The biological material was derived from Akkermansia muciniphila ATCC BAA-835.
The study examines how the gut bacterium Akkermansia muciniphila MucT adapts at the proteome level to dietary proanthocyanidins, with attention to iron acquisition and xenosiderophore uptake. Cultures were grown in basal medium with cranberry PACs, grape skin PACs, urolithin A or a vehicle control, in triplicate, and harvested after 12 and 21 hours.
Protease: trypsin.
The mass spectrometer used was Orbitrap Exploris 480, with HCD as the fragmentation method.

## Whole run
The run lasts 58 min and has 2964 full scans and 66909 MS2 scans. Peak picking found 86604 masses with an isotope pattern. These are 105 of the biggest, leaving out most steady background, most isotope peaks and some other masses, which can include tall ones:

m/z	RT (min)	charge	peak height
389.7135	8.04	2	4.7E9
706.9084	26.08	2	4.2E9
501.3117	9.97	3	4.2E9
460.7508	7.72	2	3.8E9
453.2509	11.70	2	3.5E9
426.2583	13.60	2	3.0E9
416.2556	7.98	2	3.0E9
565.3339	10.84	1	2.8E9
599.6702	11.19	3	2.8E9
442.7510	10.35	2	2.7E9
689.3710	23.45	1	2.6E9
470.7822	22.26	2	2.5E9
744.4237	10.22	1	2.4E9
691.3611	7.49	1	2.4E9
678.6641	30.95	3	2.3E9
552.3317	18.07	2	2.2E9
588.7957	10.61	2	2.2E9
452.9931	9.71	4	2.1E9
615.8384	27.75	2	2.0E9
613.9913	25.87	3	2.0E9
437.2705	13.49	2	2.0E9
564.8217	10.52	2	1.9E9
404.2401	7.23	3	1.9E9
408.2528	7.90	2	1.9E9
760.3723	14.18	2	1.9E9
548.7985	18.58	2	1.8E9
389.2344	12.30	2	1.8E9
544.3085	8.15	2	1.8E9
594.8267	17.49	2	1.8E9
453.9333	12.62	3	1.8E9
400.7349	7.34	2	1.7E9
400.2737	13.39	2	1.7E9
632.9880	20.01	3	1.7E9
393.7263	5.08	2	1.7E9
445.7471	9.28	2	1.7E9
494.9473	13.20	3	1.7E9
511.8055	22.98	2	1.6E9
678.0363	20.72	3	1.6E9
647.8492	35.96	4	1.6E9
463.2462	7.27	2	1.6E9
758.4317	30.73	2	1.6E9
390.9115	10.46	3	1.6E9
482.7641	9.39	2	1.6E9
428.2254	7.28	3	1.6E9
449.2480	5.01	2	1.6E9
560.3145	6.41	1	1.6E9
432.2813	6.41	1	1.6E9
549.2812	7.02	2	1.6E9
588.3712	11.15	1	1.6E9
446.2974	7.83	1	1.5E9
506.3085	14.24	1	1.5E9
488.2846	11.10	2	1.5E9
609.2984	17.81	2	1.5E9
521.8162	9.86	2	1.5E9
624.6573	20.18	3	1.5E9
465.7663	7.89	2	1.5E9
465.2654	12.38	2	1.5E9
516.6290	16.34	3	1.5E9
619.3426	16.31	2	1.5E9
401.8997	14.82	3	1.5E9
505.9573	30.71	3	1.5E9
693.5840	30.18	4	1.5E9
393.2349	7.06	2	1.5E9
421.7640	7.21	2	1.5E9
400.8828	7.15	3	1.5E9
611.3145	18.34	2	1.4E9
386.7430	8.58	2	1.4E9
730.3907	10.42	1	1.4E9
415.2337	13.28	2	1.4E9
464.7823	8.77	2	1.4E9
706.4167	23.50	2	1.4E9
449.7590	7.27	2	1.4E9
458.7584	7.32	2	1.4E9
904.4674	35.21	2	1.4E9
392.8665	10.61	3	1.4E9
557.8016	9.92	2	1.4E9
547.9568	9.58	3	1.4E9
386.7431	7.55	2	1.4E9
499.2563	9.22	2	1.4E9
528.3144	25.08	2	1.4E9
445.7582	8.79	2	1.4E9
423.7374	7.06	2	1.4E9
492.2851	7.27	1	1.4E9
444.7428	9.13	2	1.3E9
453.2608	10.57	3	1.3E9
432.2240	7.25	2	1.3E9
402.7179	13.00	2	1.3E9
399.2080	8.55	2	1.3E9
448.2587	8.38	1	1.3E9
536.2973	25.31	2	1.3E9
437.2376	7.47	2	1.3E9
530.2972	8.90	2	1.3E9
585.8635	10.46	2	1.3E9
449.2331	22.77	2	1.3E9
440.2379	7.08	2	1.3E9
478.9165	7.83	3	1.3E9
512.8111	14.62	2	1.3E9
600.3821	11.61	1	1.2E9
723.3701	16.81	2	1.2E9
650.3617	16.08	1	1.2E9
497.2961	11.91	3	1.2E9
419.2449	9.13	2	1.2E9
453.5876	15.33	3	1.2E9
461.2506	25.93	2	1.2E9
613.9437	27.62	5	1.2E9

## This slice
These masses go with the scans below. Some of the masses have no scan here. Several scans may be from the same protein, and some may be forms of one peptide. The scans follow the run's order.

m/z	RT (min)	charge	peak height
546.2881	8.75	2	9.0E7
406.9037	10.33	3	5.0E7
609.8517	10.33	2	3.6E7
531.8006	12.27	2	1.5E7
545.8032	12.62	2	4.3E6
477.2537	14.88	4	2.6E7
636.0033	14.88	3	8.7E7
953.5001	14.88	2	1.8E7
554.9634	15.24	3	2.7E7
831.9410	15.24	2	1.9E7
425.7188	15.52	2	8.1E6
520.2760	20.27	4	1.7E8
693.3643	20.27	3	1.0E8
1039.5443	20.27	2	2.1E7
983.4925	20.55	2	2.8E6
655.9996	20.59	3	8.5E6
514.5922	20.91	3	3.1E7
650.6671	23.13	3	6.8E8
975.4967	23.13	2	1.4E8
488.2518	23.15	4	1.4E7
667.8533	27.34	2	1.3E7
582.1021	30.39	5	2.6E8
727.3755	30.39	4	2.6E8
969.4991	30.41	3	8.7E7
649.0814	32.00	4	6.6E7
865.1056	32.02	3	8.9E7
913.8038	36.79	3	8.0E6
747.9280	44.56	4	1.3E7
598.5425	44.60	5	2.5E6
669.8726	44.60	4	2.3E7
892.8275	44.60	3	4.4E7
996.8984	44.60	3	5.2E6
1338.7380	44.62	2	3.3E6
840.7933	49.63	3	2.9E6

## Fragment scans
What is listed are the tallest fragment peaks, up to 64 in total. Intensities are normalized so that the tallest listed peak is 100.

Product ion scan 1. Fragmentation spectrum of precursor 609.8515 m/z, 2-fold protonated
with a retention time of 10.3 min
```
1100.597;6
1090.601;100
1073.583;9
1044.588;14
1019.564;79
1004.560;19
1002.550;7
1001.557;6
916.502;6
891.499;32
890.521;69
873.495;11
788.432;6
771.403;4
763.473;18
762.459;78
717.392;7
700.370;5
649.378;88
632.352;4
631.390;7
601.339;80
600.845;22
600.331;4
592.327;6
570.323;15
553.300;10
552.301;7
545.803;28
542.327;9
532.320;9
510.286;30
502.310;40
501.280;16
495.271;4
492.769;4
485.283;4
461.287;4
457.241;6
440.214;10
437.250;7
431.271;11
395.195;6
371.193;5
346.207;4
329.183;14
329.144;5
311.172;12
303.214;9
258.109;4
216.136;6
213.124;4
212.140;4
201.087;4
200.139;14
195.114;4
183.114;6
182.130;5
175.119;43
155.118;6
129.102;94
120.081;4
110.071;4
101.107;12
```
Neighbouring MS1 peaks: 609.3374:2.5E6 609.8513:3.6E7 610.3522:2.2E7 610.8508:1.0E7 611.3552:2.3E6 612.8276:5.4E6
Candidate peptides:
* KAEQLFAQKR (0.99)
Protein: TPR repeat-containing protein (Amuc_0316, B2UMV2)
Peak labels: {"175.119": "y(1)", "303.214": "y(2)", "431.271": "y(3)", "502.310": "y(4)", "649.378": "y(5)", "762.459": "y(6)", "890.521": "y(7)", "1019.564": "y(8)", "510.286": "y(8)^2+", "1090.601": "y(9)", "545.803": "y(9)^2+", "200.139": "b(2)", "329.183": "b(3)", "457.241": "b(4)", "570.323": "b(5)", "717.392": "b(6)", "788.432": "b(7)", "1044.588": "b(9)", "485.283": "y(4)-NH3", "632.352": "y(5)-NH3", "873.495": "y(7)-NH3", "437.250": "y(7)-NH3^2+", "1001.557": "y(8)-H2O", "501.280": "y(8)-H2O^2+", "1073.583": "y(9)-NH3", "182.130": "b(2)-H2O", "183.114": "b(2)-NH3", "311.172": "b(3)-H2O", "440.214": "b(4)-NH3", "553.300": "b(5)-NH3", "700.370": "b(6)-NH3", "771.403": "b(7)-NH3", "101.107": "a(1)", "542.327": "a(5)", "600.845": "p-H2O^2+", "601.339": "p-NH3^2+", "201.087": "int(AE)", "258.109": "int(EQ)", "329.144": "int(AEQ)", "371.193": "int(EQL)", "120.081": "imm. F"}

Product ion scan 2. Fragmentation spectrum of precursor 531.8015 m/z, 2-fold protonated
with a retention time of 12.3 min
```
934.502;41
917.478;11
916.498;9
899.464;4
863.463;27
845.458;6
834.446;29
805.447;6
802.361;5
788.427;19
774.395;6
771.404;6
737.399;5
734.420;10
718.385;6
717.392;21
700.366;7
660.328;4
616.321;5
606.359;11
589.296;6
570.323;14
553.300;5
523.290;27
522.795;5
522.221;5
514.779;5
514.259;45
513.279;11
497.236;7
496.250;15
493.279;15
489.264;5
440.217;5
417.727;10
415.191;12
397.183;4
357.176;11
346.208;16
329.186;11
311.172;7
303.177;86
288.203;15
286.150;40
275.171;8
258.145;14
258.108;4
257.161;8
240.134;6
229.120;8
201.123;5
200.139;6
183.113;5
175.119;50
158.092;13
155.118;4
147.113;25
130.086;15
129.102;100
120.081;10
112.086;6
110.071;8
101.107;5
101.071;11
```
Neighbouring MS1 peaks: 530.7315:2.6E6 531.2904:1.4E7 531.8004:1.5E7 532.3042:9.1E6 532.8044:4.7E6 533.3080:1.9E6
Relative to scan 1, the neutral mass is about 156.10 Da lighter. Shared peaks include that scan's b(2), b(3), b(5), b(6) and b(7). Moved by the same mass: that scan's y(2) to 147.113 (y(1) here), y(3) to 275.171 (y(2) here), y(4) to 346.208 (y(3) here), y(5) to 493.279 (y(4) here), y(6) to 606.359 (y(5) here).
Candidate peptides:
* KAEQLFAQK (0.99)
Protein: TPR repeat-containing protein (Amuc_0316, B2UMV2)
Peak labels: {"147.113": "y(1)", "275.171": "y(2)", "346.208": "y(3)", "493.279": "y(4)", "606.359": "y(5)", "734.420": "y(6)", "863.463": "y(7)", "934.502": "y(8)", "200.139": "b(2)", "329.186": "b(3)", "229.120": "b(4)^2+", "570.323": "b(5)", "717.392": "b(6)", "788.427": "b(7)", "916.498": "b(8)", "129.102": "y(1)-H2O", "130.086": "y(1)-NH3", "257.161": "y(2)-H2O", "258.145": "y(2)-NH3", "845.458": "y(7)-H2O", "917.478": "y(8)-NH3", "183.113": "b(2)-NH3", "311.172": "b(3)-H2O", "440.217": "b(4)-NH3", "553.300": "b(5)-NH3", "700.366": "b(6)-NH3", "771.404": "b(7)-NH3", "899.464": "b(8)-NH3", "101.107": "a(1)", "522.795": "p-H2O^2+", "523.290": "p-NH3^2+", "258.108": "int(EQ)", "101.071": "imm. Q", "120.081": "imm. F"}

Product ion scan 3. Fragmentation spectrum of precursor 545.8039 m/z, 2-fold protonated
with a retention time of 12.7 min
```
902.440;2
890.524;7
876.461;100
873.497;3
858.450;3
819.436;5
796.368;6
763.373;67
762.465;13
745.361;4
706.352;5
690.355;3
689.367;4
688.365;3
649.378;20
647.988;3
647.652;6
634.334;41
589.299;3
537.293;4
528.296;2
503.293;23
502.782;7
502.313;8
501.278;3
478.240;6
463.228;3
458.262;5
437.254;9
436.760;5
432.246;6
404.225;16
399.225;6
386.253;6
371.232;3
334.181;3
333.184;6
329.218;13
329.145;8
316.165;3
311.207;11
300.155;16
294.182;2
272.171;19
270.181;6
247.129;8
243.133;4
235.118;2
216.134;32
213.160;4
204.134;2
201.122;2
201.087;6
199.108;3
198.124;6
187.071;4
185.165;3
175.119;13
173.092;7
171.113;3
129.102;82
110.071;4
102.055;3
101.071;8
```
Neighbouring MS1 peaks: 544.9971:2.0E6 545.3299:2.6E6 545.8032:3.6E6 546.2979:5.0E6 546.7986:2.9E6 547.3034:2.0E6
Relative to scan 1, this peptide measures about 128.10 Da lighter. The peaks in common include that scan's y(1), y(4), y(5), y(6) and y(7). Moved by the same mass: that scan's b(3) to 201.087 (b(2) here), b(4) to 329.145 (b(3) here), b(6) to 589.299 (b(5) here).
Candidate peptides:
* AEQLFAQKR (0.90)
Protein: TPR repeat-containing protein (Amuc_0316, B2UMV2)
Peak labels: {"175.119": "y(1)", "502.313": "y(4)", "649.378": "y(5)", "762.465": "y(6)", "890.524": "y(7)", "201.087": "b(2)", "329.145": "b(3)", "589.299": "b(5)", "873.497": "y(7)-NH3", "437.254": "y(7)-NH3^2+", "501.278": "y(8)-H2O^2+", "173.092": "a(2)", "537.293": "p-NH3^2+", "101.071": "imm. Q", "102.055": "imm. E"}

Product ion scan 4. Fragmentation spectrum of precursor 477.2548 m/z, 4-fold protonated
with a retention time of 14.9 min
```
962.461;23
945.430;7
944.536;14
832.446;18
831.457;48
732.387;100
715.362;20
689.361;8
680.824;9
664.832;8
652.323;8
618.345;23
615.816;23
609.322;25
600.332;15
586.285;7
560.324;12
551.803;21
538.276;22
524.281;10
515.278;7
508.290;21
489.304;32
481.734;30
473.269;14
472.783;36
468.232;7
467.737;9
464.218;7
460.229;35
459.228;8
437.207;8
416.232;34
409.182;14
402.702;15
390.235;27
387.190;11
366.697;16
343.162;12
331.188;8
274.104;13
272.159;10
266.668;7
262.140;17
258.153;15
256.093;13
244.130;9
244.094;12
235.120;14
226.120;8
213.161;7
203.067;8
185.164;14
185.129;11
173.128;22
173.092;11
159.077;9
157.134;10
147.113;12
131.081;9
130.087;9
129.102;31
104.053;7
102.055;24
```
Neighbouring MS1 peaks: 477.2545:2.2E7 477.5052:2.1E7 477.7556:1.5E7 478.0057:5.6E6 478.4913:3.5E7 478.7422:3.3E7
Candidate peptides:
* KKMTAEDSALVNEVKDK (0.99)
Protein: Tetratricopeptide TPR_2 repeat protein (Amuc_0544, B2UP12)
Peak labels: {"147.113": "y(1)", "262.140": "y(2)", "390.235": "y(3)", "489.304": "y(4)", "618.345": "y(5)", "732.387": "y(6)", "366.697": "y(6)^2+", "831.457": "y(7)", "416.232": "y(7)^2+", "944.536": "y(8)", "508.290": "y(9)^2+", "551.803": "y(10)^2+", "609.322": "y(11)^2+", "129.102": "b(2)^2+", "130.087": "b(3)^3+", "560.324": "b(5)", "689.361": "b(6)", "402.702": "b(7)^2+", "962.461": "b(9)", "481.734": "b(9)^2+", "538.276": "b(10)^2+", "244.130": "y(2)-H2O", "600.332": "y(5)-H2O", "715.362": "y(6)-NH3", "664.832": "y(12)-H2O^2+", "437.207": "b(8)-H2O^2+", "945.430": "b(9)-NH3", "131.081": "int(SA-CO)", "157.134": "int(AL-CO)", "159.077": "int(SA)", "173.092": "int(TA)", "185.129": "int(AL)", "185.164": "int(LV-CO)", "203.067": "int(DS)", "213.161": "int(LV)", "244.094": "int(NE)", "256.093": "int(DSA-H2O)", "272.159": "int(SAL)", "274.104": "int(DSA)", "343.162": "int(VNE)", "387.190": "int(DSAL)", "102.055": "imm. E", "104.053": "imm. M"}

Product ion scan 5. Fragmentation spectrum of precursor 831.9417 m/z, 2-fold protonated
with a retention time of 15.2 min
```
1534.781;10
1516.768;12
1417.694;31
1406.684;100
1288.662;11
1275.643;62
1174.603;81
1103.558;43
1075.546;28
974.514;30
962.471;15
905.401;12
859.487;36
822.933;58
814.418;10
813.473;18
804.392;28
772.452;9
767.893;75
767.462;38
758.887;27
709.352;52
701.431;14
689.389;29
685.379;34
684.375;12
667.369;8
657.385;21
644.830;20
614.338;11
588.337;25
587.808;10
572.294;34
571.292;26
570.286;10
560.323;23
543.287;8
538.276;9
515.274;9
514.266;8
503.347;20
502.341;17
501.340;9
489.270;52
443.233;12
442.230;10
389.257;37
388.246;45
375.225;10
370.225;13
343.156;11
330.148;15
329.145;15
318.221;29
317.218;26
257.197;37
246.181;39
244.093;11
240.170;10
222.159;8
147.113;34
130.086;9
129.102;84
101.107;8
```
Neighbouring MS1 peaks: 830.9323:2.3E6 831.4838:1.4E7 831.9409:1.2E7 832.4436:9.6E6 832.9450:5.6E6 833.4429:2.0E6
Relative to scan 4, the neutral mass is about 243.12 Da lighter. The peaks in common include that scan's b(5), b(9), b(10)^2+ and y(1). Moved by the same mass: that scan's y(4) to 246.181 (y(2) here), y(5) to 375.225 (y(3) here), y(6) to 489.270 (y(4) here), y(7) to 588.337 (y(5) here).
Candidate peptides:
* KKMTAEDSALVNEVK (0.99)
Protein: Tetratricopeptide TPR_2 repeat protein (Amuc_0544, B2UP12)
Peak labels: {"147.113": "y(1)", "246.181": "y(2)", "375.225": "y(3)", "489.270": "y(4)", "588.337": "y(5)", "772.452": "y(7)", "859.487": "y(8)", "974.514": "y(9)", "1103.558": "y(10)", "1275.643": "y(12)", "1406.684": "y(13)", "1534.781": "y(14)", "767.893": "y(14)^2+", "257.197": "b(2)", "560.323": "b(5)", "804.392": "b(7)", "962.471": "b(9)", "1075.546": "b(10)", "538.276": "b(10)^2+", "1174.603": "b(11)", "587.808": "b(11)^2+", "1288.662": "b(12)", "644.830": "b(12)^2+", "1417.694": "b(13)", "709.352": "b(13)^2+", "1516.768": "b(14)", "758.887": "b(14)^2+", "129.102": "y(1)-H2O", "130.086": "y(1)-NH3", "240.170": "b(2)-NH3", "370.225": "b(3)-H2O", "101.107": "a(1)", "822.933": "p-H2O^2+", "244.093": "int(NE)", "442.230": "int(VNEV)"}

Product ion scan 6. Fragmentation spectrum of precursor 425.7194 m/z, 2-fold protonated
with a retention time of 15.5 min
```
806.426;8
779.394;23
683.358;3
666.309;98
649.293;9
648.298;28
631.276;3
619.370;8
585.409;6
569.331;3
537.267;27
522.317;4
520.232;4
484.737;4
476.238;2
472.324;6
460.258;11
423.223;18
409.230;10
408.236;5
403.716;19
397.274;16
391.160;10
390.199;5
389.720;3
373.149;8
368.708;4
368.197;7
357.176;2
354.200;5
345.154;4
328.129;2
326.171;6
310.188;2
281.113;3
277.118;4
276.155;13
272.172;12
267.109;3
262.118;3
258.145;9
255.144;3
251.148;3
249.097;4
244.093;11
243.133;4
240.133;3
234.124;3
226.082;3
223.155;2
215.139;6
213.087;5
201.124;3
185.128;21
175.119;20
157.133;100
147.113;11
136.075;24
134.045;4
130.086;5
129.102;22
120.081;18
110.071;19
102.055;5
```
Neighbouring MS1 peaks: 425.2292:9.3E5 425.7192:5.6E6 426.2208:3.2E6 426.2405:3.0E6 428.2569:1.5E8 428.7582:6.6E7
Candidate peptides:
* ALENFEK (0.99)
Protein: TPR repeat-containing protein (Amuc_0316, B2UMV2)
Peak labels: {"147.113": "y(1)", "276.155": "y(2)", "423.223": "y(3)", "537.267": "y(4)", "666.309": "y(5)", "779.394": "y(6)", "390.199": "y(6)^2+", "185.128": "b(2)", "129.102": "y(1)-H2O", "130.086": "y(1)-NH3", "258.145": "y(2)-H2O", "648.298": "y(5)-H2O", "157.133": "a(2)", "215.139": "int(LE-CO)", "226.082": "int(EN-H2O)", "234.124": "int(NF-CO)", "243.133": "int(LE)", "244.093": "int(EN)", "262.118": "int(NF)", "277.118": "int(FE)", "357.176": "int(LEN)", "373.149": "int(ENF-H2O)", "391.160": "int(ENF)", "102.055": "imm. E", "120.081": "imm. F"}
Probably co-isolated: HVRENVALYPIHPR/4 at m/z 425.99, with y(1) 175.119, y(2) 272.172, y(3) 409.230, y(4) 522.317, y(5) 619.370, b(7) 806.426

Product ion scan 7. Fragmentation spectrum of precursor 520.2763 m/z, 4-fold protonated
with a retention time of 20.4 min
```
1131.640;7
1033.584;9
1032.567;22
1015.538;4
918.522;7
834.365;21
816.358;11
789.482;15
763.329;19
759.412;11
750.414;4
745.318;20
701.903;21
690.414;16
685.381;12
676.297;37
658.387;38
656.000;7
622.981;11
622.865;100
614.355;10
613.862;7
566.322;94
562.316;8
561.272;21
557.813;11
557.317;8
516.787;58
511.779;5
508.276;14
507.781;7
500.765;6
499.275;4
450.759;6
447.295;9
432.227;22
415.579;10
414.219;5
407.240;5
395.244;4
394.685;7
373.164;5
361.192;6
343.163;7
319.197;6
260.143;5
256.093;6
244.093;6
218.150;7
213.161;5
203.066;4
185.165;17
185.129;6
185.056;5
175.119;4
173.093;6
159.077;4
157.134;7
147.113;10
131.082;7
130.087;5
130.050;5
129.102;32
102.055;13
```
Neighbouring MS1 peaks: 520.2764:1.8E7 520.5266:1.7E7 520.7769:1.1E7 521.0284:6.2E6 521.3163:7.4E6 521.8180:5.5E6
Candidate peptides:
* KMTAEDSALVNEVKDKTAK (0.99)
Protein: Tetratricopeptide TPR_2 repeat protein (Amuc_0544, B2UP12)
Peak labels: {"147.113": "y(1)", "218.150": "y(2)", "319.197": "y(3)", "447.295": "y(4)", "562.316": "y(5)", "690.414": "y(6)", "789.482": "y(7)", "395.244": "y(7)^2+", "918.522": "y(8)", "1032.567": "y(9)", "516.787": "y(9)^2+", "1131.640": "y(10)", "566.322": "y(10)^2+", "622.865": "y(11)^2+", "415.579": "y(11)^3+", "658.387": "y(12)^2+", "701.903": "y(13)^2+", "759.412": "y(14)^2+", "260.143": "b(2)", "361.192": "b(3)", "432.227": "b(4)", "561.272": "b(5)", "676.297": "b(6)", "763.329": "b(7)", "834.365": "b(8)", "129.102": "y(1)-H2O", "130.087": "y(1)-NH3", "450.759": "y(8)-H2O^2+", "1015.538": "y(9)-NH3", "507.781": "y(9)-H2O^2+", "508.276": "y(9)-NH3^2+", "557.317": "y(10)-H2O^2+", "557.813": "y(10)-NH3^2+", "613.862": "y(11)-H2O^2+", "614.355": "y(11)-NH3^2+", "750.414": "y(14)-H2O^2+", "414.219": "b(4)-H2O", "745.318": "b(7)-H2O", "373.164": "b(7)-H2O^2+", "816.358": "b(8)-H2O", "131.082": "int(SA-CO)", "157.134": "int(AL-CO)", "159.077": "int(SA)", "173.093": "int(TA)", "185.056": "int(DS-H2O)", "185.129": "int(AL)", "185.165": "int(LV-CO)", "203.066": "int(DS)", "213.161": "int(LV)", "244.093": "int(NE)", "343.163": "int(VNE)", "102.055": "imm. E"}

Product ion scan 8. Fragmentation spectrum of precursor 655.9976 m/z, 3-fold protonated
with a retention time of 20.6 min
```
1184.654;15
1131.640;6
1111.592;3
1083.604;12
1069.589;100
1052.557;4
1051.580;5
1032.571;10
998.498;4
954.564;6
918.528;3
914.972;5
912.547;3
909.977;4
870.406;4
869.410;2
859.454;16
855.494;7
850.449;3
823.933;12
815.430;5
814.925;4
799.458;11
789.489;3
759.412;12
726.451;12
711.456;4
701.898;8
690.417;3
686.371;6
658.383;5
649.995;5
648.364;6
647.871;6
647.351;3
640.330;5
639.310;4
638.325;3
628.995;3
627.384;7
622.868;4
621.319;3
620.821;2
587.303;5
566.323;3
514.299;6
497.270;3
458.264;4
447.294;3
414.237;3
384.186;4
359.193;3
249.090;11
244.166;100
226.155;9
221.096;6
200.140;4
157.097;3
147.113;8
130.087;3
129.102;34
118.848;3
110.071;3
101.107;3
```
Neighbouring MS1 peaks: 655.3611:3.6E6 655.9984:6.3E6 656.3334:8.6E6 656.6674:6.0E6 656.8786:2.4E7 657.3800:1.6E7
Compared with scan 7, the neutral mass is about 112.11 Da lighter. Recurring here: scan 7's y(8), y(9), y(10), y(10)^2+, y(11)^2+, y(12)^2+, y(13)^2+ and y(14)^2+. Shifted by that mass: that scan's b(3) to 249.090 (b(2) here).
Candidate peptides:
* M[Oxidation]TAEDSALVNEVKDKTAK (0.99)
Protein: Tetratricopeptide TPR_2 repeat protein (Amuc_0544, B2UP12)
Peak labels: {"147.113": "y(1)", "447.294": "y(4)", "690.417": "y(6)", "789.489": "y(7)", "918.528": "y(8)", "1032.571": "y(9)", "1131.640": "y(10)", "566.323": "y(10)^2+", "622.868": "y(11)^2+", "658.383": "y(12)^2+", "701.898": "y(13)^2+", "759.412": "y(14)^2+", "823.933": "y(15)^2+", "859.454": "y(16)^2+", "909.977": "y(17)^2+", "249.090": "b(2)", "129.102": "y(1)-H2O", "130.087": "y(1)-NH3", "200.140": "y(2)-H2O", "814.925": "y(15)-H2O^2+", "850.449": "y(16)-H2O^2+", "221.096": "a(2)", "649.995": "p-H2O^3+", "101.107": "imm. K", "815.430": "y(15)-H2O^2+ 13C"}
Probably co-isolated: KTGNILVEVDPK/2 at m/z 656.88, with y(2) 244.166, y(3) 359.193, y(4) 458.264, b(5) 514.299, y(5) 587.303, b(6) 627.384, y(6) 686.371, b(7) 726.451, y(7) 799.458, b(8) 855.494, y(8) 912.547, b(9) 954.564, b(10) 1069.589, y(10) 1083.604, y(11) 1184.654

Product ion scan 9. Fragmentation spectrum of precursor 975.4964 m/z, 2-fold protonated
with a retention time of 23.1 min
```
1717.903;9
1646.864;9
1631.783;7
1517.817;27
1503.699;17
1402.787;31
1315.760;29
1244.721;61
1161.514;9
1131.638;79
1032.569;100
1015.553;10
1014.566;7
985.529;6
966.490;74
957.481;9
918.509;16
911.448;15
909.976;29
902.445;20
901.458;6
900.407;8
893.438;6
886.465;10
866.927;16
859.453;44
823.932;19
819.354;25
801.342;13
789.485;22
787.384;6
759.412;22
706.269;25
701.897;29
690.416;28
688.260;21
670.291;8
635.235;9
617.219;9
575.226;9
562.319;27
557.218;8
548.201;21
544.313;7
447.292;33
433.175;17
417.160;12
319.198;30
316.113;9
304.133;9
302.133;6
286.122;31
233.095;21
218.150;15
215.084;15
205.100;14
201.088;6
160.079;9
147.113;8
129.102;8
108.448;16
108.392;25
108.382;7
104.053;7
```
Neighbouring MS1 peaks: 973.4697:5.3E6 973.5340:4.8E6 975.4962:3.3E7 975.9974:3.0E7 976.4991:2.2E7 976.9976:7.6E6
Against scan 8, this peptide measures about 15.99 Da lighter. Shared peaks include scan 8's y(7), y(9), y(10), y(13)^2+, y(14)^2+, y(15)^2+, y(16)^2+ and y(17)^2+. Shifted by that mass: that scan's b(2) to 233.095.
Candidate peptides:
* MTAEDSALVNEVKDKTAK (0.99)
Protein: Tetratricopeptide TPR_2 repeat protein (Amuc_0544, B2UP12)
Peak labels: {"147.113": "y(1)", "218.150": "y(2)", "319.198": "y(3)", "447.292": "y(4)", "562.319": "y(5)", "690.416": "y(6)", "789.485": "y(7)", "1032.569": "y(9)", "1131.638": "y(10)", "1244.721": "y(11)", "1315.760": "y(12)", "1402.787": "y(13)", "701.897": "y(13)^2+", "1517.817": "y(14)", "759.412": "y(14)^2+", "1646.864": "y(15)", "823.932": "y(15)^2+", "1717.903": "y(16)", "859.453": "y(16)^2+", "909.976": "y(17)^2+", "233.095": "b(2)", "304.133": "b(3)", "433.175": "b(4)", "548.201": "b(5)", "635.235": "b(6)", "706.269": "b(7)", "819.354": "b(8)", "1161.514": "b(11)", "1503.699": "b(14)", "1631.783": "b(15)", "866.927": "b(16)^2+", "902.445": "b(17)^2+", "129.102": "y(1)-H2O", "544.313": "y(5)-H2O", "1014.566": "y(9)-H2O", "901.458": "y(17)-NH3^2+", "215.084": "b(2)-H2O", "286.122": "b(3)-H2O", "617.219": "b(6)-H2O", "688.260": "b(7)-H2O", "801.342": "b(8)-H2O", "900.407": "b(9)-H2O", "893.438": "b(17)-H2O^2+", "205.100": "a(2)", "966.490": "p-H2O^2+", "201.088": "int(AE)", "302.133": "int(TAE)", "316.113": "int(AED)", "417.160": "int(TAED)", "104.053": "imm. M"}

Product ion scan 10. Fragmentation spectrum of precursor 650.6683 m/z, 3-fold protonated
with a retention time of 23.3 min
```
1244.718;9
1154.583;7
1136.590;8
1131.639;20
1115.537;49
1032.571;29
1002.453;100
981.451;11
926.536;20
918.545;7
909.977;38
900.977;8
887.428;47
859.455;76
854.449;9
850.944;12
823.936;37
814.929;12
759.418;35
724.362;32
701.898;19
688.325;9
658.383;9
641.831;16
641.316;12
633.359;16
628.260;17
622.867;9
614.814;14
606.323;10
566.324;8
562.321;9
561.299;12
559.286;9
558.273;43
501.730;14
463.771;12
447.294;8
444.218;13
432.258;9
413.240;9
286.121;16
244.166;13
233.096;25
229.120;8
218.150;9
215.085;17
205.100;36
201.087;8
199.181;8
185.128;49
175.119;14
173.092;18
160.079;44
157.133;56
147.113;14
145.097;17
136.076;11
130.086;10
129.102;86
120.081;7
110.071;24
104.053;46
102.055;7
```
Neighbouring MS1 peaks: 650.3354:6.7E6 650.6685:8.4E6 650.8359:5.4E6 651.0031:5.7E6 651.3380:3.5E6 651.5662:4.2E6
The same neutral mass as scan 9, at another charge and at about the same time. Recurring here: scan 9's y(9), y(10), y(11), y(13)^2+, y(14)^2+, y(15)^2+, y(16)^2+ and y(17)^2+.
Candidate peptides:
* MTAEDSALVNEVKDKTAK (0.99)
Protein: Tetratricopeptide TPR_2 repeat protein (Amuc_0544, B2UP12)
Peak labels: {"147.113": "y(1)", "218.150": "y(2)", "447.294": "y(4)", "562.321": "y(5)", "1032.571": "y(9)", "1131.639": "y(10)", "566.324": "y(10)^2+", "1244.718": "y(11)", "622.867": "y(11)^2+", "658.383": "y(12)^2+", "701.898": "y(13)^2+", "759.418": "y(14)^2+", "823.936": "y(15)^2+", "859.455": "y(16)^2+", "909.977": "y(17)^2+", "233.096": "b(2)", "129.102": "y(1)-H2O", "130.086": "y(1)-NH3", "814.929": "y(15)-H2O^2+", "850.944": "y(16)-NH3^2+", "900.977": "y(17)-H2O^2+", "215.085": "b(2)-H2O", "286.121": "b(3)-H2O", "205.100": "a(2)", "102.055": "imm. E", "104.053": "imm. M"}

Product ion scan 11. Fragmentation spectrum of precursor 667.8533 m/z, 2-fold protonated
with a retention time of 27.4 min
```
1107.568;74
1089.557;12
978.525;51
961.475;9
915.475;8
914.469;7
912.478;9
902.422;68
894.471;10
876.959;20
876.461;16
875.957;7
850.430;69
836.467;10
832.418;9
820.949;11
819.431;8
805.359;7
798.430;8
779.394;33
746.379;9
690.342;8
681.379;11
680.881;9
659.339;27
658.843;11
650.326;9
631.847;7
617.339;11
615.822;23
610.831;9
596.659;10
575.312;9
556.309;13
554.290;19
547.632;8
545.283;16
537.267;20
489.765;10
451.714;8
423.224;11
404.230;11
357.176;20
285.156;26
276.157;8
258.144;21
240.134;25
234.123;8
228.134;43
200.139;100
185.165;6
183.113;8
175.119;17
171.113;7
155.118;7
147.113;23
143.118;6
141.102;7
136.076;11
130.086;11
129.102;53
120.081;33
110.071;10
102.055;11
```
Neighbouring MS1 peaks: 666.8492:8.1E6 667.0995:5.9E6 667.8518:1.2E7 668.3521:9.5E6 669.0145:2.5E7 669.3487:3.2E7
Relative to scan 6, this peptide measures about 484.27 Da heavier. Shared peaks include that scan's y(1), y(2), y(3), y(4) and y(6).
Candidate peptides:
* NIEKALENFEK (0.99)
Protein: TPR repeat-containing protein (Amuc_0316, B2UMV2)
Peak labels: {"147.113": "y(1)", "276.157": "y(2)", "423.224": "y(3)", "537.267": "y(4)", "779.394": "y(6)", "850.430": "y(7)", "978.525": "y(8)", "489.765": "y(8)^2+", "1107.568": "y(9)", "554.290": "y(9)^2+", "610.831": "y(10)^2+", "228.134": "b(2)", "357.176": "b(3)", "556.309": "b(5)", "798.430": "b(7)", "912.478": "b(8)", "129.102": "y(1)-H2O", "130.086": "y(1)-NH3", "258.144": "y(2)-H2O", "832.418": "y(7)-H2O", "1089.557": "y(9)-H2O", "545.283": "y(9)-H2O^2+", "894.471": "b(8)-H2O", "200.139": "a(2)", "658.843": "p-H2O^2+", "659.339": "p-NH3^2+", "102.055": "imm. E", "120.081": "imm. F"}

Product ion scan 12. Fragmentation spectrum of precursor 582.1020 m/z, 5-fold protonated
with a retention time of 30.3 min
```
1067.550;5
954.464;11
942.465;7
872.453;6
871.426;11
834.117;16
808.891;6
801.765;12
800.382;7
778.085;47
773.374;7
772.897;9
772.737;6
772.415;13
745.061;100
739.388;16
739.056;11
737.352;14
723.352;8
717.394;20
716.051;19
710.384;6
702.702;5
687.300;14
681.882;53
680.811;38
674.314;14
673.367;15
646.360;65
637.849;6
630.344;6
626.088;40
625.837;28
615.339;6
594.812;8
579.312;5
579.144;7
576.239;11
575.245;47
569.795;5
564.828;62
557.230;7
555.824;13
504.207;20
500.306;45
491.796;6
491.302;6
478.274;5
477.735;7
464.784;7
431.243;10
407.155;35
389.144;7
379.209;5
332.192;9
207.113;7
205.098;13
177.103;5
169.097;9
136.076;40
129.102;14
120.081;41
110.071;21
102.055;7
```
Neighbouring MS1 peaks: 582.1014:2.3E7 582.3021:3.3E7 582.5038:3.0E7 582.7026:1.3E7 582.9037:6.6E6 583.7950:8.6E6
Candidate peptides:
* FGSDPAVSQERADIAAYEAAVRAAKGQK (0.99)
Protein: Tetratricopeptide TPR_2 repeat protein (Amuc_0544, B2UP12)
Peak labels: {"332.192": "y(3)", "464.784": "y(9)^2+", "500.306": "y(10)^2+", "564.828": "y(11)^2+", "646.360": "y(12)^2+", "431.243": "y(12)^3+", "681.882": "y(13)^2+", "717.394": "y(14)^2+", "630.344": "y(18)^3+", "673.367": "y(19)^3+", "716.051": "y(20)^3+", "745.061": "y(21)^3+", "778.085": "y(22)^3+", "801.765": "y(23)^3+", "834.117": "y(24)^3+", "872.453": "y(25)^3+", "205.098": "b(2)", "407.155": "b(4)", "504.207": "b(5)", "575.245": "b(6)", "674.314": "b(7)", "680.811": "b(13)^2+", "737.352": "b(14)^2+", "129.102": "y(1)-H2O", "491.796": "y(10)-NH3^2+", "555.824": "y(11)-H2O^2+", "637.849": "y(12)-NH3^2+", "389.144": "b(4)-H2O", "557.230": "b(6)-H2O", "177.103": "a(2)", "169.097": "int(PA)", "102.055": "imm. E", "120.081": "imm. F", "136.076": "imm. Y"}

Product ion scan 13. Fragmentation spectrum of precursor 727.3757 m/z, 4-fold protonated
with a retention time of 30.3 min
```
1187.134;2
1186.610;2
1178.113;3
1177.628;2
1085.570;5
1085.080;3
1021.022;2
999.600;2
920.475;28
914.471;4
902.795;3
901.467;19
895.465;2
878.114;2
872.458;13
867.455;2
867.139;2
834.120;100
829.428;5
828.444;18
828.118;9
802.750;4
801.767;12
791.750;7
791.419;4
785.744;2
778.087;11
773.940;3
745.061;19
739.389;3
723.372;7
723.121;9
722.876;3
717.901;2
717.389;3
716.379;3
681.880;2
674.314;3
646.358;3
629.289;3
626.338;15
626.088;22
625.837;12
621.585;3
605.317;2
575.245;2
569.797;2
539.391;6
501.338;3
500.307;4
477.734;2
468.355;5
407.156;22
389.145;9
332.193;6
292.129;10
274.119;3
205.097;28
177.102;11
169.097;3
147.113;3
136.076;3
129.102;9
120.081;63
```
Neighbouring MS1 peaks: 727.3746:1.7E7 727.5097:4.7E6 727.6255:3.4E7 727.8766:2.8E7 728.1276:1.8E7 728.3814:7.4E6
The same neutral mass as scan 12, at another charge and at about the same time. Recurring here: scan 12's y(12)^2+, y(13)^2+, y(14)^2+, y(21)^3+, y(22)^3+, y(23)^3+, y(24)^3+ and y(25)^3+.
Candidate peptides:
* FGSDPAVSQERADIAAYEAAVRAAKGQK (0.99)
Protein: Tetratricopeptide TPR_2 repeat protein (Amuc_0544, B2UP12)
Peak labels: {"147.113": "y(1)", "332.193": "y(3)", "999.600": "y(10)", "500.307": "y(10)^2+", "646.358": "y(12)^2+", "681.880": "y(13)^2+", "717.389": "y(14)^2+", "773.940": "y(15)^2+", "745.061": "y(21)^3+", "778.087": "y(22)^3+", "801.767": "y(23)^3+", "834.120": "y(24)^3+", "872.458": "y(25)^3+", "901.467": "y(26)^3+", "920.475": "y(27)^3+", "205.097": "b(2)", "292.129": "b(3)", "407.156": "b(4)", "575.245": "b(6)", "674.314": "b(7)", "878.114": "b(26)^3+", "129.102": "y(1)-H2O", "274.119": "b(3)-H2O", "389.145": "b(4)-H2O", "177.102": "a(2)", "722.876": "p-H2O^4+", "723.121": "p-NH3^4+", "169.097": "int(PA)", "120.081": "imm. F", "136.076": "imm. Y", "723.372": "p-NH3^4+ 13C"}

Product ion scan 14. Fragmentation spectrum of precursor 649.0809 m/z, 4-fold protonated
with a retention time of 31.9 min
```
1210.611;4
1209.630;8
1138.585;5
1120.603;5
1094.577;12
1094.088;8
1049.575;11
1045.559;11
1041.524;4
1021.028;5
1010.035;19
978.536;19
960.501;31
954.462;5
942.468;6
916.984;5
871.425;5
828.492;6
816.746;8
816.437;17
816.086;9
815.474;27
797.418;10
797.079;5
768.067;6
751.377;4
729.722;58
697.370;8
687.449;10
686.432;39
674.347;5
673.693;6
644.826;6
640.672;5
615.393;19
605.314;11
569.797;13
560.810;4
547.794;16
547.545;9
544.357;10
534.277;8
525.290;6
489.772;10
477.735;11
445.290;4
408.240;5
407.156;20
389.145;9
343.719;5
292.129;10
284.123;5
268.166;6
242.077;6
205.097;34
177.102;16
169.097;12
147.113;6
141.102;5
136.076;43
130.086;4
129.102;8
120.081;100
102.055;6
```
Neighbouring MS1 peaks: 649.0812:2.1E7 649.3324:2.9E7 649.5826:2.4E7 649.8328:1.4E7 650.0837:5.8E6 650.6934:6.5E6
Compared with scan 12, the neutral mass is about 313.18 Da lighter. Recurring here: scan 12's b(2) and b(4). Shifted by that mass, divided by the ion's charge: scan 12's y(10)^2+ to 343.719 (y(7)^2+ here), y(11)^2+ to 408.240 (y(8)^2+ here), y(12)^2+ to 489.772 (y(9)^2+ here), y(13)^2+ to 525.290 (y(10)^2+ here), y(14)^2+ to 560.810 (y(11)^2+ here).
Candidate peptides:
* FGSDPAVSQERADIAAYEAAVRAAK (0.85)
* FGSDPAVSQERADIAAYEAAIRGAK (0.10)
Protein: Tetratricopeptide TPR_2 repeat protein (Amuc_0544, B2UP12)
Peak labels, taking the likeliest candidate: {"147.113": "y(1)", "445.290": "y(4)", "544.357": "y(5)", "615.393": "y(6)", "686.432": "y(7)", "343.719": "y(7)^2+", "815.474": "y(8)", "408.240": "y(8)^2+", "978.536": "y(9)", "489.772": "y(9)^2+", "1049.575": "y(10)", "525.290": "y(10)^2+", "1120.603": "y(11)", "560.810": "y(11)^2+", "916.984": "y(17)^2+", "960.501": "y(18)^2+", "640.672": "y(18)^3+", "1010.035": "y(19)^2+", "673.693": "y(19)^3+", "1045.559": "y(20)^2+", "697.370": "y(20)^3+", "1094.088": "y(21)^2+", "729.722": "y(21)^3+", "768.067": "y(22)^3+", "797.079": "y(23)^3+", "816.086": "y(24)^3+", "205.097": "b(2)", "292.129": "b(3)", "407.156": "b(4)", "129.102": "y(1)-H2O", "130.086": "y(1)-NH3", "389.145": "b(4)-H2O", "177.102": "a(2)", "644.826": "p-NH3^4+", "141.102": "int(PA-CO)", "169.097": "int(PA)", "268.166": "int(PAV)", "284.123": "int(DPA)", "102.055": "imm. E", "120.081": "imm. F", "136.076": "imm. Y", "797.418": "y(23)^3+ 13C"}

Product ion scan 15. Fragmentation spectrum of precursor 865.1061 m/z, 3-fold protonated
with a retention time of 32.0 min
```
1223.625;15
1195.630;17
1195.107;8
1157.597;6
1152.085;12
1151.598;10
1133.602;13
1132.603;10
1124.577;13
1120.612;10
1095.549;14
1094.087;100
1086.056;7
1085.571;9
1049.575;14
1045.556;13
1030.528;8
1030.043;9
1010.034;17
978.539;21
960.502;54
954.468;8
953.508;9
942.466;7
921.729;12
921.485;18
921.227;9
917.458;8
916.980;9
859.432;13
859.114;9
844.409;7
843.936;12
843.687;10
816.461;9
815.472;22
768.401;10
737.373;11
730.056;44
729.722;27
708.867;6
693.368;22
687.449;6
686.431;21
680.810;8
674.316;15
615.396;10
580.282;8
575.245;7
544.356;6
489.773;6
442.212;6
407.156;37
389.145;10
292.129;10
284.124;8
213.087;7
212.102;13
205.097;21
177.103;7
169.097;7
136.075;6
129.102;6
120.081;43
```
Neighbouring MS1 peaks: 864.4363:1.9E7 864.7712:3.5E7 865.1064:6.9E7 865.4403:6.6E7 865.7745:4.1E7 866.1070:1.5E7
Candidate peptides:
* FGSDPAVSQERADIAAYEAAIRGAK (0.50)
* FGSDPAVSQERADIAAYEAAVRAAK (0.40)
Peak labels, taking the likeliest candidate: {"544.356": "y(5)", "615.396": "y(6)", "686.431": "y(7)", "815.472": "y(8)", "978.539": "y(9)", "489.773": "y(9)^2+", "1049.575": "y(10)", "1120.612": "y(11)", "916.980": "y(17)^2+", "960.502": "y(18)^2+", "1010.034": "y(19)^2+", "1045.556": "y(20)^2+", "1094.087": "y(21)^2+", "1151.598": "y(22)^2+", "1195.107": "y(23)^2+", "1223.625": "y(24)^2+", "205.097": "b(2)", "292.129": "b(3)", "407.156": "b(4)", "575.245": "b(6)", "674.316": "b(7)", "680.810": "b(13)^2+", "129.102": "y(1)-H2O", "1085.571": "y(21)-NH3^2+", "389.145": "b(4)-H2O", "177.103": "a(2)", "859.432": "p-NH3^3+", "169.097": "int(PA)", "213.087": "int(DP)", "284.124": "int(DPA)", "120.081": "imm. F", "136.075": "imm. Y"}

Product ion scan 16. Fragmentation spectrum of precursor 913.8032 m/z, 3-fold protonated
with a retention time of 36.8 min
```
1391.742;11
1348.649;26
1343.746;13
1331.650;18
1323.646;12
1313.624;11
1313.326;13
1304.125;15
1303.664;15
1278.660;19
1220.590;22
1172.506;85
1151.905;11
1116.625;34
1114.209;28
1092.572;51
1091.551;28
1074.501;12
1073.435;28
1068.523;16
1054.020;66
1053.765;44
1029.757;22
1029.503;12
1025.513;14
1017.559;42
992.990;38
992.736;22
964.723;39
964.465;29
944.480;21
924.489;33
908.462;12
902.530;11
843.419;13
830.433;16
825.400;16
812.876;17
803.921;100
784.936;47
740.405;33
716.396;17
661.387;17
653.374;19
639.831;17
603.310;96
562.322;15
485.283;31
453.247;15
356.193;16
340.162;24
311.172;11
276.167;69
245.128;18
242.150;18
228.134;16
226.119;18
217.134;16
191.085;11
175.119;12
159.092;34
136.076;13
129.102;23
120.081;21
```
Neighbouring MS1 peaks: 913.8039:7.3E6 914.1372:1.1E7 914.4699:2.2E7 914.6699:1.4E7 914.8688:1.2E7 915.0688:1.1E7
Candidate peptides:
* RQSLPASPSPAWIQEFNNLPETTR (0.99)
Protein: TPR repeat-containing protein (Amuc_0316, B2UMV2)
Peak labels: {"175.119": "y(1)", "276.167": "y(2)", "603.310": "y(5)", "716.396": "y(6)", "830.433": "y(7)", "944.480": "y(8)", "1091.551": "y(9)", "1220.590": "y(10)", "1348.649": "y(11)", "908.462": "y(15)^2+", "485.283": "b(4)", "653.374": "b(6)", "740.405": "b(7)", "924.489": "b(9)", "1092.572": "b(11)", "1278.660": "b(12)", "639.831": "b(12)^2+", "1391.742": "b(13)", "120.081": "imm. F", "159.092": "imm. W"}

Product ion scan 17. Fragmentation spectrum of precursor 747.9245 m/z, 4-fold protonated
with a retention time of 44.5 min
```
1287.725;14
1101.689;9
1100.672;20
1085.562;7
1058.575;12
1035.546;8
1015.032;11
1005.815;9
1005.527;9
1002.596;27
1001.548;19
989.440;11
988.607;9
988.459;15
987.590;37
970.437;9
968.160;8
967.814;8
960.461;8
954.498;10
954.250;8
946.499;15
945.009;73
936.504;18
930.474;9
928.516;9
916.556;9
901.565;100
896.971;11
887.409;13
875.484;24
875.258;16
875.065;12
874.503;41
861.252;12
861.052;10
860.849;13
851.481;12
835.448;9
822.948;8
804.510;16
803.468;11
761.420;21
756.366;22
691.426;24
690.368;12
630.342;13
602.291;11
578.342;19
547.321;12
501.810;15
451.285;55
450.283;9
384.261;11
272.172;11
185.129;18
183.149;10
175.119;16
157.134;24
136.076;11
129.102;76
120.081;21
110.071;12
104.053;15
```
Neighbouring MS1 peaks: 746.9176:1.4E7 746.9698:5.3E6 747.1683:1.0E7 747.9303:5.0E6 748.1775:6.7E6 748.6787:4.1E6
Candidate peptides:
* ALKAFTELLLPFKDNPGMTPLLQFKR (0.99)
Protein: TPR repeat-containing protein (Amuc_0316, B2UMV2)
Peak labels: {"175.119": "y(1)", "450.283": "y(3)", "578.342": "y(4)", "691.426": "y(5)", "804.510": "y(6)", "901.565": "y(7)", "451.285": "y(7)^2+", "501.810": "y(8)^2+", "1287.725": "y(11)", "822.948": "y(14)^2+", "945.009": "y(16)^2+", "630.342": "y(16)^3+", "1001.548": "y(17)^2+", "185.129": "b(2)", "384.261": "b(4)", "761.420": "b(7)", "874.503": "b(8)", "987.590": "b(9)", "1100.672": "b(10)", "851.481": "b(15)^2+", "928.516": "b(17)^2+", "936.504": "y(16)-NH3^2+", "157.134": "a(2)", "602.291": "int(PFKDN)", "104.053": "imm. M", "120.081": "imm. F"}

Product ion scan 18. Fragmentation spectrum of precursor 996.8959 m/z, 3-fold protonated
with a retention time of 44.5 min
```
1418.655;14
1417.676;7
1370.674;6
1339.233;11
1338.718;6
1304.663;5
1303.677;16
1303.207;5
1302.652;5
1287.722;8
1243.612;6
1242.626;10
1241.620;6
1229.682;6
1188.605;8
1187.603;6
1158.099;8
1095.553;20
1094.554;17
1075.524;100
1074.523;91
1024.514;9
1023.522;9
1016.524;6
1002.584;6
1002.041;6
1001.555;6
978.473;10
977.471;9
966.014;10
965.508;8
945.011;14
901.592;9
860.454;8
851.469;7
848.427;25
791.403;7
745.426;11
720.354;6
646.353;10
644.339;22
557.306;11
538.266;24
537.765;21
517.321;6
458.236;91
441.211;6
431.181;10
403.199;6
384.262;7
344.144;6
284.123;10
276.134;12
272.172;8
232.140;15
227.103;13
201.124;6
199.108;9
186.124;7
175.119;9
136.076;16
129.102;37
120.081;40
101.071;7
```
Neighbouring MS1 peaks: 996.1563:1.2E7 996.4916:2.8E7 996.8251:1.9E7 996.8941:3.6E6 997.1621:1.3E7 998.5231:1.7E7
The same neutral mass as scan 17, in a different charge state and at about the same time. The peaks in common include scan 17's b(4), y(1), y(11), y(16)^2+ and y(17)^2+.
Candidate peptides:
* ALKAFTELLLPFKDNPGMTPLLQFKR (0.90)
Protein: TPR repeat-containing protein (Amuc_0316, B2UMV2)
Peak labels: {"175.119": "y(1)", "1287.722": "y(11)", "945.011": "y(16)^2+", "1001.555": "y(17)^2+", "1229.682": "y(21)^2+", "1303.207": "y(22)^2+", "1338.718": "y(23)^2+", "384.262": "b(4)", "101.071": "imm. Q", "120.081": "imm. F"}
Probably co-isolated: FAGKIEVDYAFQSLDDLPEGFSVPEGR/3 at m/z 996.15, with y(2) 232.140, b(3) 276.134, y(4) 458.236, y(5) 557.306, y(6) 644.339, b(6) 646.353, b(7) 745.426, y(7) 791.403, y(8) 848.427, b(8) 860.454, y(9) 977.471, b(9) 1023.522, y(10) 1074.523, b(10) 1094.554, y(11) 1187.603, b(11) 1241.620

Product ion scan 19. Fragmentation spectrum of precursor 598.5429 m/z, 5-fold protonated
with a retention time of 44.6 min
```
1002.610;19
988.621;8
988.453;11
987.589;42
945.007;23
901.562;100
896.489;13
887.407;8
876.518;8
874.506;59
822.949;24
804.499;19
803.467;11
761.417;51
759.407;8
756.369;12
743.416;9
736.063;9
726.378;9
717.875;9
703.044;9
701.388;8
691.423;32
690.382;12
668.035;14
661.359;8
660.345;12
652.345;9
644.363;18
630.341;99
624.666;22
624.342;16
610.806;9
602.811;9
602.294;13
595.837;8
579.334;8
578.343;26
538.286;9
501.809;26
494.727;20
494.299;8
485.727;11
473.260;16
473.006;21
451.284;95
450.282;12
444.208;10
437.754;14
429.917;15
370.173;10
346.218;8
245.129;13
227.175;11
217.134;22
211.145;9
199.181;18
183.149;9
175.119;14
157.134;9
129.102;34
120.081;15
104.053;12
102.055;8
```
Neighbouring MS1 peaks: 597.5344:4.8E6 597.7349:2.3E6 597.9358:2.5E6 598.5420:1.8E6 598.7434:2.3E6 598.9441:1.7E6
Same neutral mass as scan 17, at another charge and at about the same time. The peaks in common include that scan's y(5), y(6), y(7), y(7)^2+, y(8)^2+, y(14)^2+, y(16)^2+ and y(16)^3+.
Candidate peptides:
* ALKAFTELLLPFKDNPGMTPLLQFKR (0.99)
Protein: TPR repeat-containing protein (Amuc_0316, B2UMV2)
Peak labels: {"175.119": "y(1)", "450.282": "y(3)", "578.343": "y(4)", "691.423": "y(5)", "346.218": "y(5)^2+", "804.499": "y(6)", "901.562": "y(7)", "451.284": "y(7)^2+", "1002.610": "y(8)", "501.809": "y(8)^2+", "595.837": "y(10)^2+", "644.363": "y(11)^2+", "429.917": "y(11)^3+", "701.388": "y(12)^2+", "822.949": "y(14)^2+", "896.489": "y(15)^2+", "945.007": "y(16)^2+", "630.341": "y(16)^3+", "668.035": "y(17)^3+", "743.416": "y(19)^3+", "761.417": "b(7)", "874.506": "b(8)", "437.754": "b(8)^2+", "987.589": "b(9)", "494.299": "b(9)^2+", "217.134": "y(3)-NH3^2+", "157.134": "a(2)", "183.149": "int(LP-CO)", "199.181": "int(LL-CO)", "211.145": "int(LP)", "227.175": "int(LL)", "245.129": "int(PF)", "602.294": "int(PFKDN)", "102.055": "imm. E", "104.053": "imm. M", "120.081": "imm. F"}

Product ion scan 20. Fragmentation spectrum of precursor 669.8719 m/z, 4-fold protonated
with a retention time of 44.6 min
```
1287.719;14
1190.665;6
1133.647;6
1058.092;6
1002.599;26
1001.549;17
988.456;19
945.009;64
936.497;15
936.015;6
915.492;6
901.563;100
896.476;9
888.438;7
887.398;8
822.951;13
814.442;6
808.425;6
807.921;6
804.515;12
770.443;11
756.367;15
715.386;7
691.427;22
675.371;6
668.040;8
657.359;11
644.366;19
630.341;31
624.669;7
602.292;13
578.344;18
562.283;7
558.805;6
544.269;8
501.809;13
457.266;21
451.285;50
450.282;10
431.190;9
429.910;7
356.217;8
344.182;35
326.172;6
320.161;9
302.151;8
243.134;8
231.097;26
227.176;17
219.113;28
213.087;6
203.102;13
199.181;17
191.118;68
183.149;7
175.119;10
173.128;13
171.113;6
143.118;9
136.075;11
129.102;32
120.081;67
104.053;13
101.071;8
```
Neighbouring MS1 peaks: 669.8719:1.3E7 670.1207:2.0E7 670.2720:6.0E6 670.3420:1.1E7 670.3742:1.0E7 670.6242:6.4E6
Compared with scan 18, this peptide measures about 312.21 Da lighter. The peaks in common include that scan's y(1), y(11), y(16)^2+ and y(17)^2+.
Candidate peptides:
* AFTELLLPFKDNPGMTPLLQFKR (0.99)
Protein: TPR repeat-containing protein (Amuc_0316, B2UMV2)
Peak labels: {"175.119": "y(1)", "450.282": "y(3)", "578.344": "y(4)", "691.427": "y(5)", "804.515": "y(6)", "901.563": "y(7)", "451.285": "y(7)^2+", "1002.599": "y(8)", "501.809": "y(8)^2+", "1133.647": "y(9)", "1190.665": "y(10)", "1287.719": "y(11)", "644.366": "y(11)^2+", "429.910": "y(11)^3+", "822.951": "y(14)^2+", "896.476": "y(15)^2+", "945.009": "y(16)^2+", "630.341": "y(16)^3+", "1001.549": "y(17)^2+", "668.040": "y(17)^3+", "1058.092": "y(18)^2+", "219.113": "b(2)", "320.161": "b(3)", "562.283": "b(5)", "675.371": "b(6)", "814.442": "y(14)-NH3^2+", "936.015": "y(16)-H2O^2+", "936.497": "y(16)-NH3^2+", "302.151": "b(3)-H2O", "431.190": "b(4)-H2O", "544.269": "b(5)-H2O", "657.359": "b(6)-H2O", "770.443": "b(7)-H2O", "191.118": "a(2)", "199.181": "int(LL-CO)", "203.102": "int(TE-CO)", "213.087": "int(TE-H2O)", "227.176": "int(LL)", "231.097": "int(TE)", "243.134": "int(EL)", "326.172": "int(TEL-H2O)", "344.182": "int(TEL)", "356.217": "int(ELL)", "457.266": "int(TELL)", "602.292": "int(PFKDN)", "101.071": "imm. Q", "104.053": "imm. M", "120.081": "imm. F"}

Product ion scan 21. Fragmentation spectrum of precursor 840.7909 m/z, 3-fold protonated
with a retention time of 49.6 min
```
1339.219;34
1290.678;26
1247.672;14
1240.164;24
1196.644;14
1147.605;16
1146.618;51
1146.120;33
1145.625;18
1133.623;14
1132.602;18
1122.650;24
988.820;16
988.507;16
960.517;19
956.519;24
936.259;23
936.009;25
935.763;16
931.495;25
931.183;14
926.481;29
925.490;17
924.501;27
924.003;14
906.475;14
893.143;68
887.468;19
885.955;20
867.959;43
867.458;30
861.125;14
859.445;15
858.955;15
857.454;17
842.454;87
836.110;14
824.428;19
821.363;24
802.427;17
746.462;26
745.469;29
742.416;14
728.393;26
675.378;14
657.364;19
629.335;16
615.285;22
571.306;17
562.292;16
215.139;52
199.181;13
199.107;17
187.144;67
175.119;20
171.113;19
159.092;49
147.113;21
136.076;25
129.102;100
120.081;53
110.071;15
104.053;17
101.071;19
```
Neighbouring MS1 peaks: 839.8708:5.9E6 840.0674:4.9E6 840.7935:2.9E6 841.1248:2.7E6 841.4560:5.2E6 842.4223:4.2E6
Relative to scan 20, the neutral mass is about 156.11 Da lighter. Recurring here: scan 20's b(5) and b(6). Shifted by that mass: scan 20's y(7) to 745.469 (y(6) here).
Candidate peptides:
* AFTELLLPFKDNPGMTPLLQFK (0.60)
Protein: TPR repeat-containing protein (Amuc_0316, B2UMV2), if the peptide is right
Peak labels: {"147.113": "y(1)", "745.469": "y(6)", "562.292": "b(5)", "675.378": "b(6)", "129.102": "y(1)-H2O", "960.517": "y(8)-NH3", "657.364": "b(6)-H2O", "629.335": "b(11)-H2O^2+", "101.071": "imm. Q", "104.053": "imm. M", "120.081": "imm. F"}

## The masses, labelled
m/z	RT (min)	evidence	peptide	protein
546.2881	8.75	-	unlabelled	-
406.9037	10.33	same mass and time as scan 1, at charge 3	KAEQLFAQKR	TPR repeat-containing protein (B2UMV2)
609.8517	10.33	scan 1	KAEQLFAQKR	TPR repeat-containing protein (B2UMV2)
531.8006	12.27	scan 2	KAEQLFAQK	TPR repeat-containing protein (B2UMV2)
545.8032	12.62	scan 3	AEQLFAQKR	TPR repeat-containing protein (B2UMV2)
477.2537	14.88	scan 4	KKMTAEDSALVNEVKDK	Tetratricopeptide TPR_2 repeat protein (B2UP12)
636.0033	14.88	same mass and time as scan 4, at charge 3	KKMTAEDSALVNEVKDK	Tetratricopeptide TPR_2 repeat protein (B2UP12)
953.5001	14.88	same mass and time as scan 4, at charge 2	KKMTAEDSALVNEVKDK	Tetratricopeptide TPR_2 repeat protein (B2UP12)
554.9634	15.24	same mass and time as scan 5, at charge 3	KKMTAEDSALVNEVK	Tetratricopeptide TPR_2 repeat protein (B2UP12)
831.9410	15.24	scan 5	KKMTAEDSALVNEVK	Tetratricopeptide TPR_2 repeat protein (B2UP12)
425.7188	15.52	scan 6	ALENFEK	TPR repeat-containing protein (B2UMV2)
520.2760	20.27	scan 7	KMTAEDSALVNEVKDKTAK	Tetratricopeptide TPR_2 repeat protein (B2UP12)
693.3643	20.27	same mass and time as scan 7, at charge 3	KMTAEDSALVNEVKDKTAK	Tetratricopeptide TPR_2 repeat protein (B2UP12)
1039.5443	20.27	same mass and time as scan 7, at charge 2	KMTAEDSALVNEVKDKTAK	Tetratricopeptide TPR_2 repeat protein (B2UP12)
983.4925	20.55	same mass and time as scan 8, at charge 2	M[Oxidation]TAEDSALVNEVKDKTAK	Tetratricopeptide TPR_2 repeat protein (B2UP12)
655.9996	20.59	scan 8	M[Oxidation]TAEDSALVNEVKDKTAK	Tetratricopeptide TPR_2 repeat protein (B2UP12)
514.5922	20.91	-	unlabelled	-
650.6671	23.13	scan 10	MTAEDSALVNEVKDKTAK	Tetratricopeptide TPR_2 repeat protein (B2UP12)
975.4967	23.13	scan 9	MTAEDSALVNEVKDKTAK	Tetratricopeptide TPR_2 repeat protein (B2UP12)
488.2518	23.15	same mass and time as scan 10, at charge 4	MTAEDSALVNEVKDKTAK	Tetratricopeptide TPR_2 repeat protein (B2UP12)
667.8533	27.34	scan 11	NIEKALENFEK	TPR repeat-containing protein (B2UMV2)
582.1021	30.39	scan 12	FGSDPAVSQERADIAAYEAAVRAAKGQK	Tetratricopeptide TPR_2 repeat protein (B2UP12)
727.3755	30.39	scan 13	FGSDPAVSQERADIAAYEAAVRAAKGQK	Tetratricopeptide TPR_2 repeat protein (B2UP12)
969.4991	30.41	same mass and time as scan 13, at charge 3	FGSDPAVSQERADIAAYEAAVRAAKGQK	Tetratricopeptide TPR_2 repeat protein (B2UP12)
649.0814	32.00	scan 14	FGSDPAVSQERADIAAYEAAVRAAK	Tetratricopeptide TPR_2 repeat protein (B2UP12)
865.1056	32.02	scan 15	FGSDPAVSQERADIAAYEAAIRGAK (only a guess)	-
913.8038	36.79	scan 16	RQSLPASPSPAWIQEFNNLPETTR	TPR repeat-containing protein (B2UMV2)
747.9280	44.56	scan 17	ALKAFTELLLPFKDNPGMTPLLQFKR	TPR repeat-containing protein (B2UMV2)
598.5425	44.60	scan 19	ALKAFTELLLPFKDNPGMTPLLQFKR	TPR repeat-containing protein (B2UMV2)
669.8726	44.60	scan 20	AFTELLLPFKDNPGMTPLLQFKR	TPR repeat-containing protein (B2UMV2)
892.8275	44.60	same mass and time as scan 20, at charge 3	AFTELLLPFKDNPGMTPLLQFKR	TPR repeat-containing protein (B2UMV2)
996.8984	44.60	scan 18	ALKAFTELLLPFKDNPGMTPLLQFKR	TPR repeat-containing protein (B2UMV2)
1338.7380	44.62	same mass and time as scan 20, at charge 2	AFTELLLPFKDNPGMTPLLQFKR	TPR repeat-containing protein (B2UMV2)
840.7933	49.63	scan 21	AFTELLLPFKDNPGMTPLLQFK (uncertain)	TPR repeat-containing protein (B2UMV2), if the peptide is right

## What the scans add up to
- Scans 1, 2, 3, 6, 11, 16, 17, 18, 19 and 20: 8 peptides of TPR repeat-containing protein (Amuc_0316, B2UMV2). These scans cover residues 21-44, 53-62, 96-106 and 134-159 of its 257 residues. Scan 21 may belong here too.
- Scans 4, 5, 7, 8, 9, 10, 12, 13 and 14: 6 peptides of Tetratricopeptide TPR_2 repeat protein (Amuc_0544, B2UP12). These scans cover residues 1030-1077 of its 1077 residues.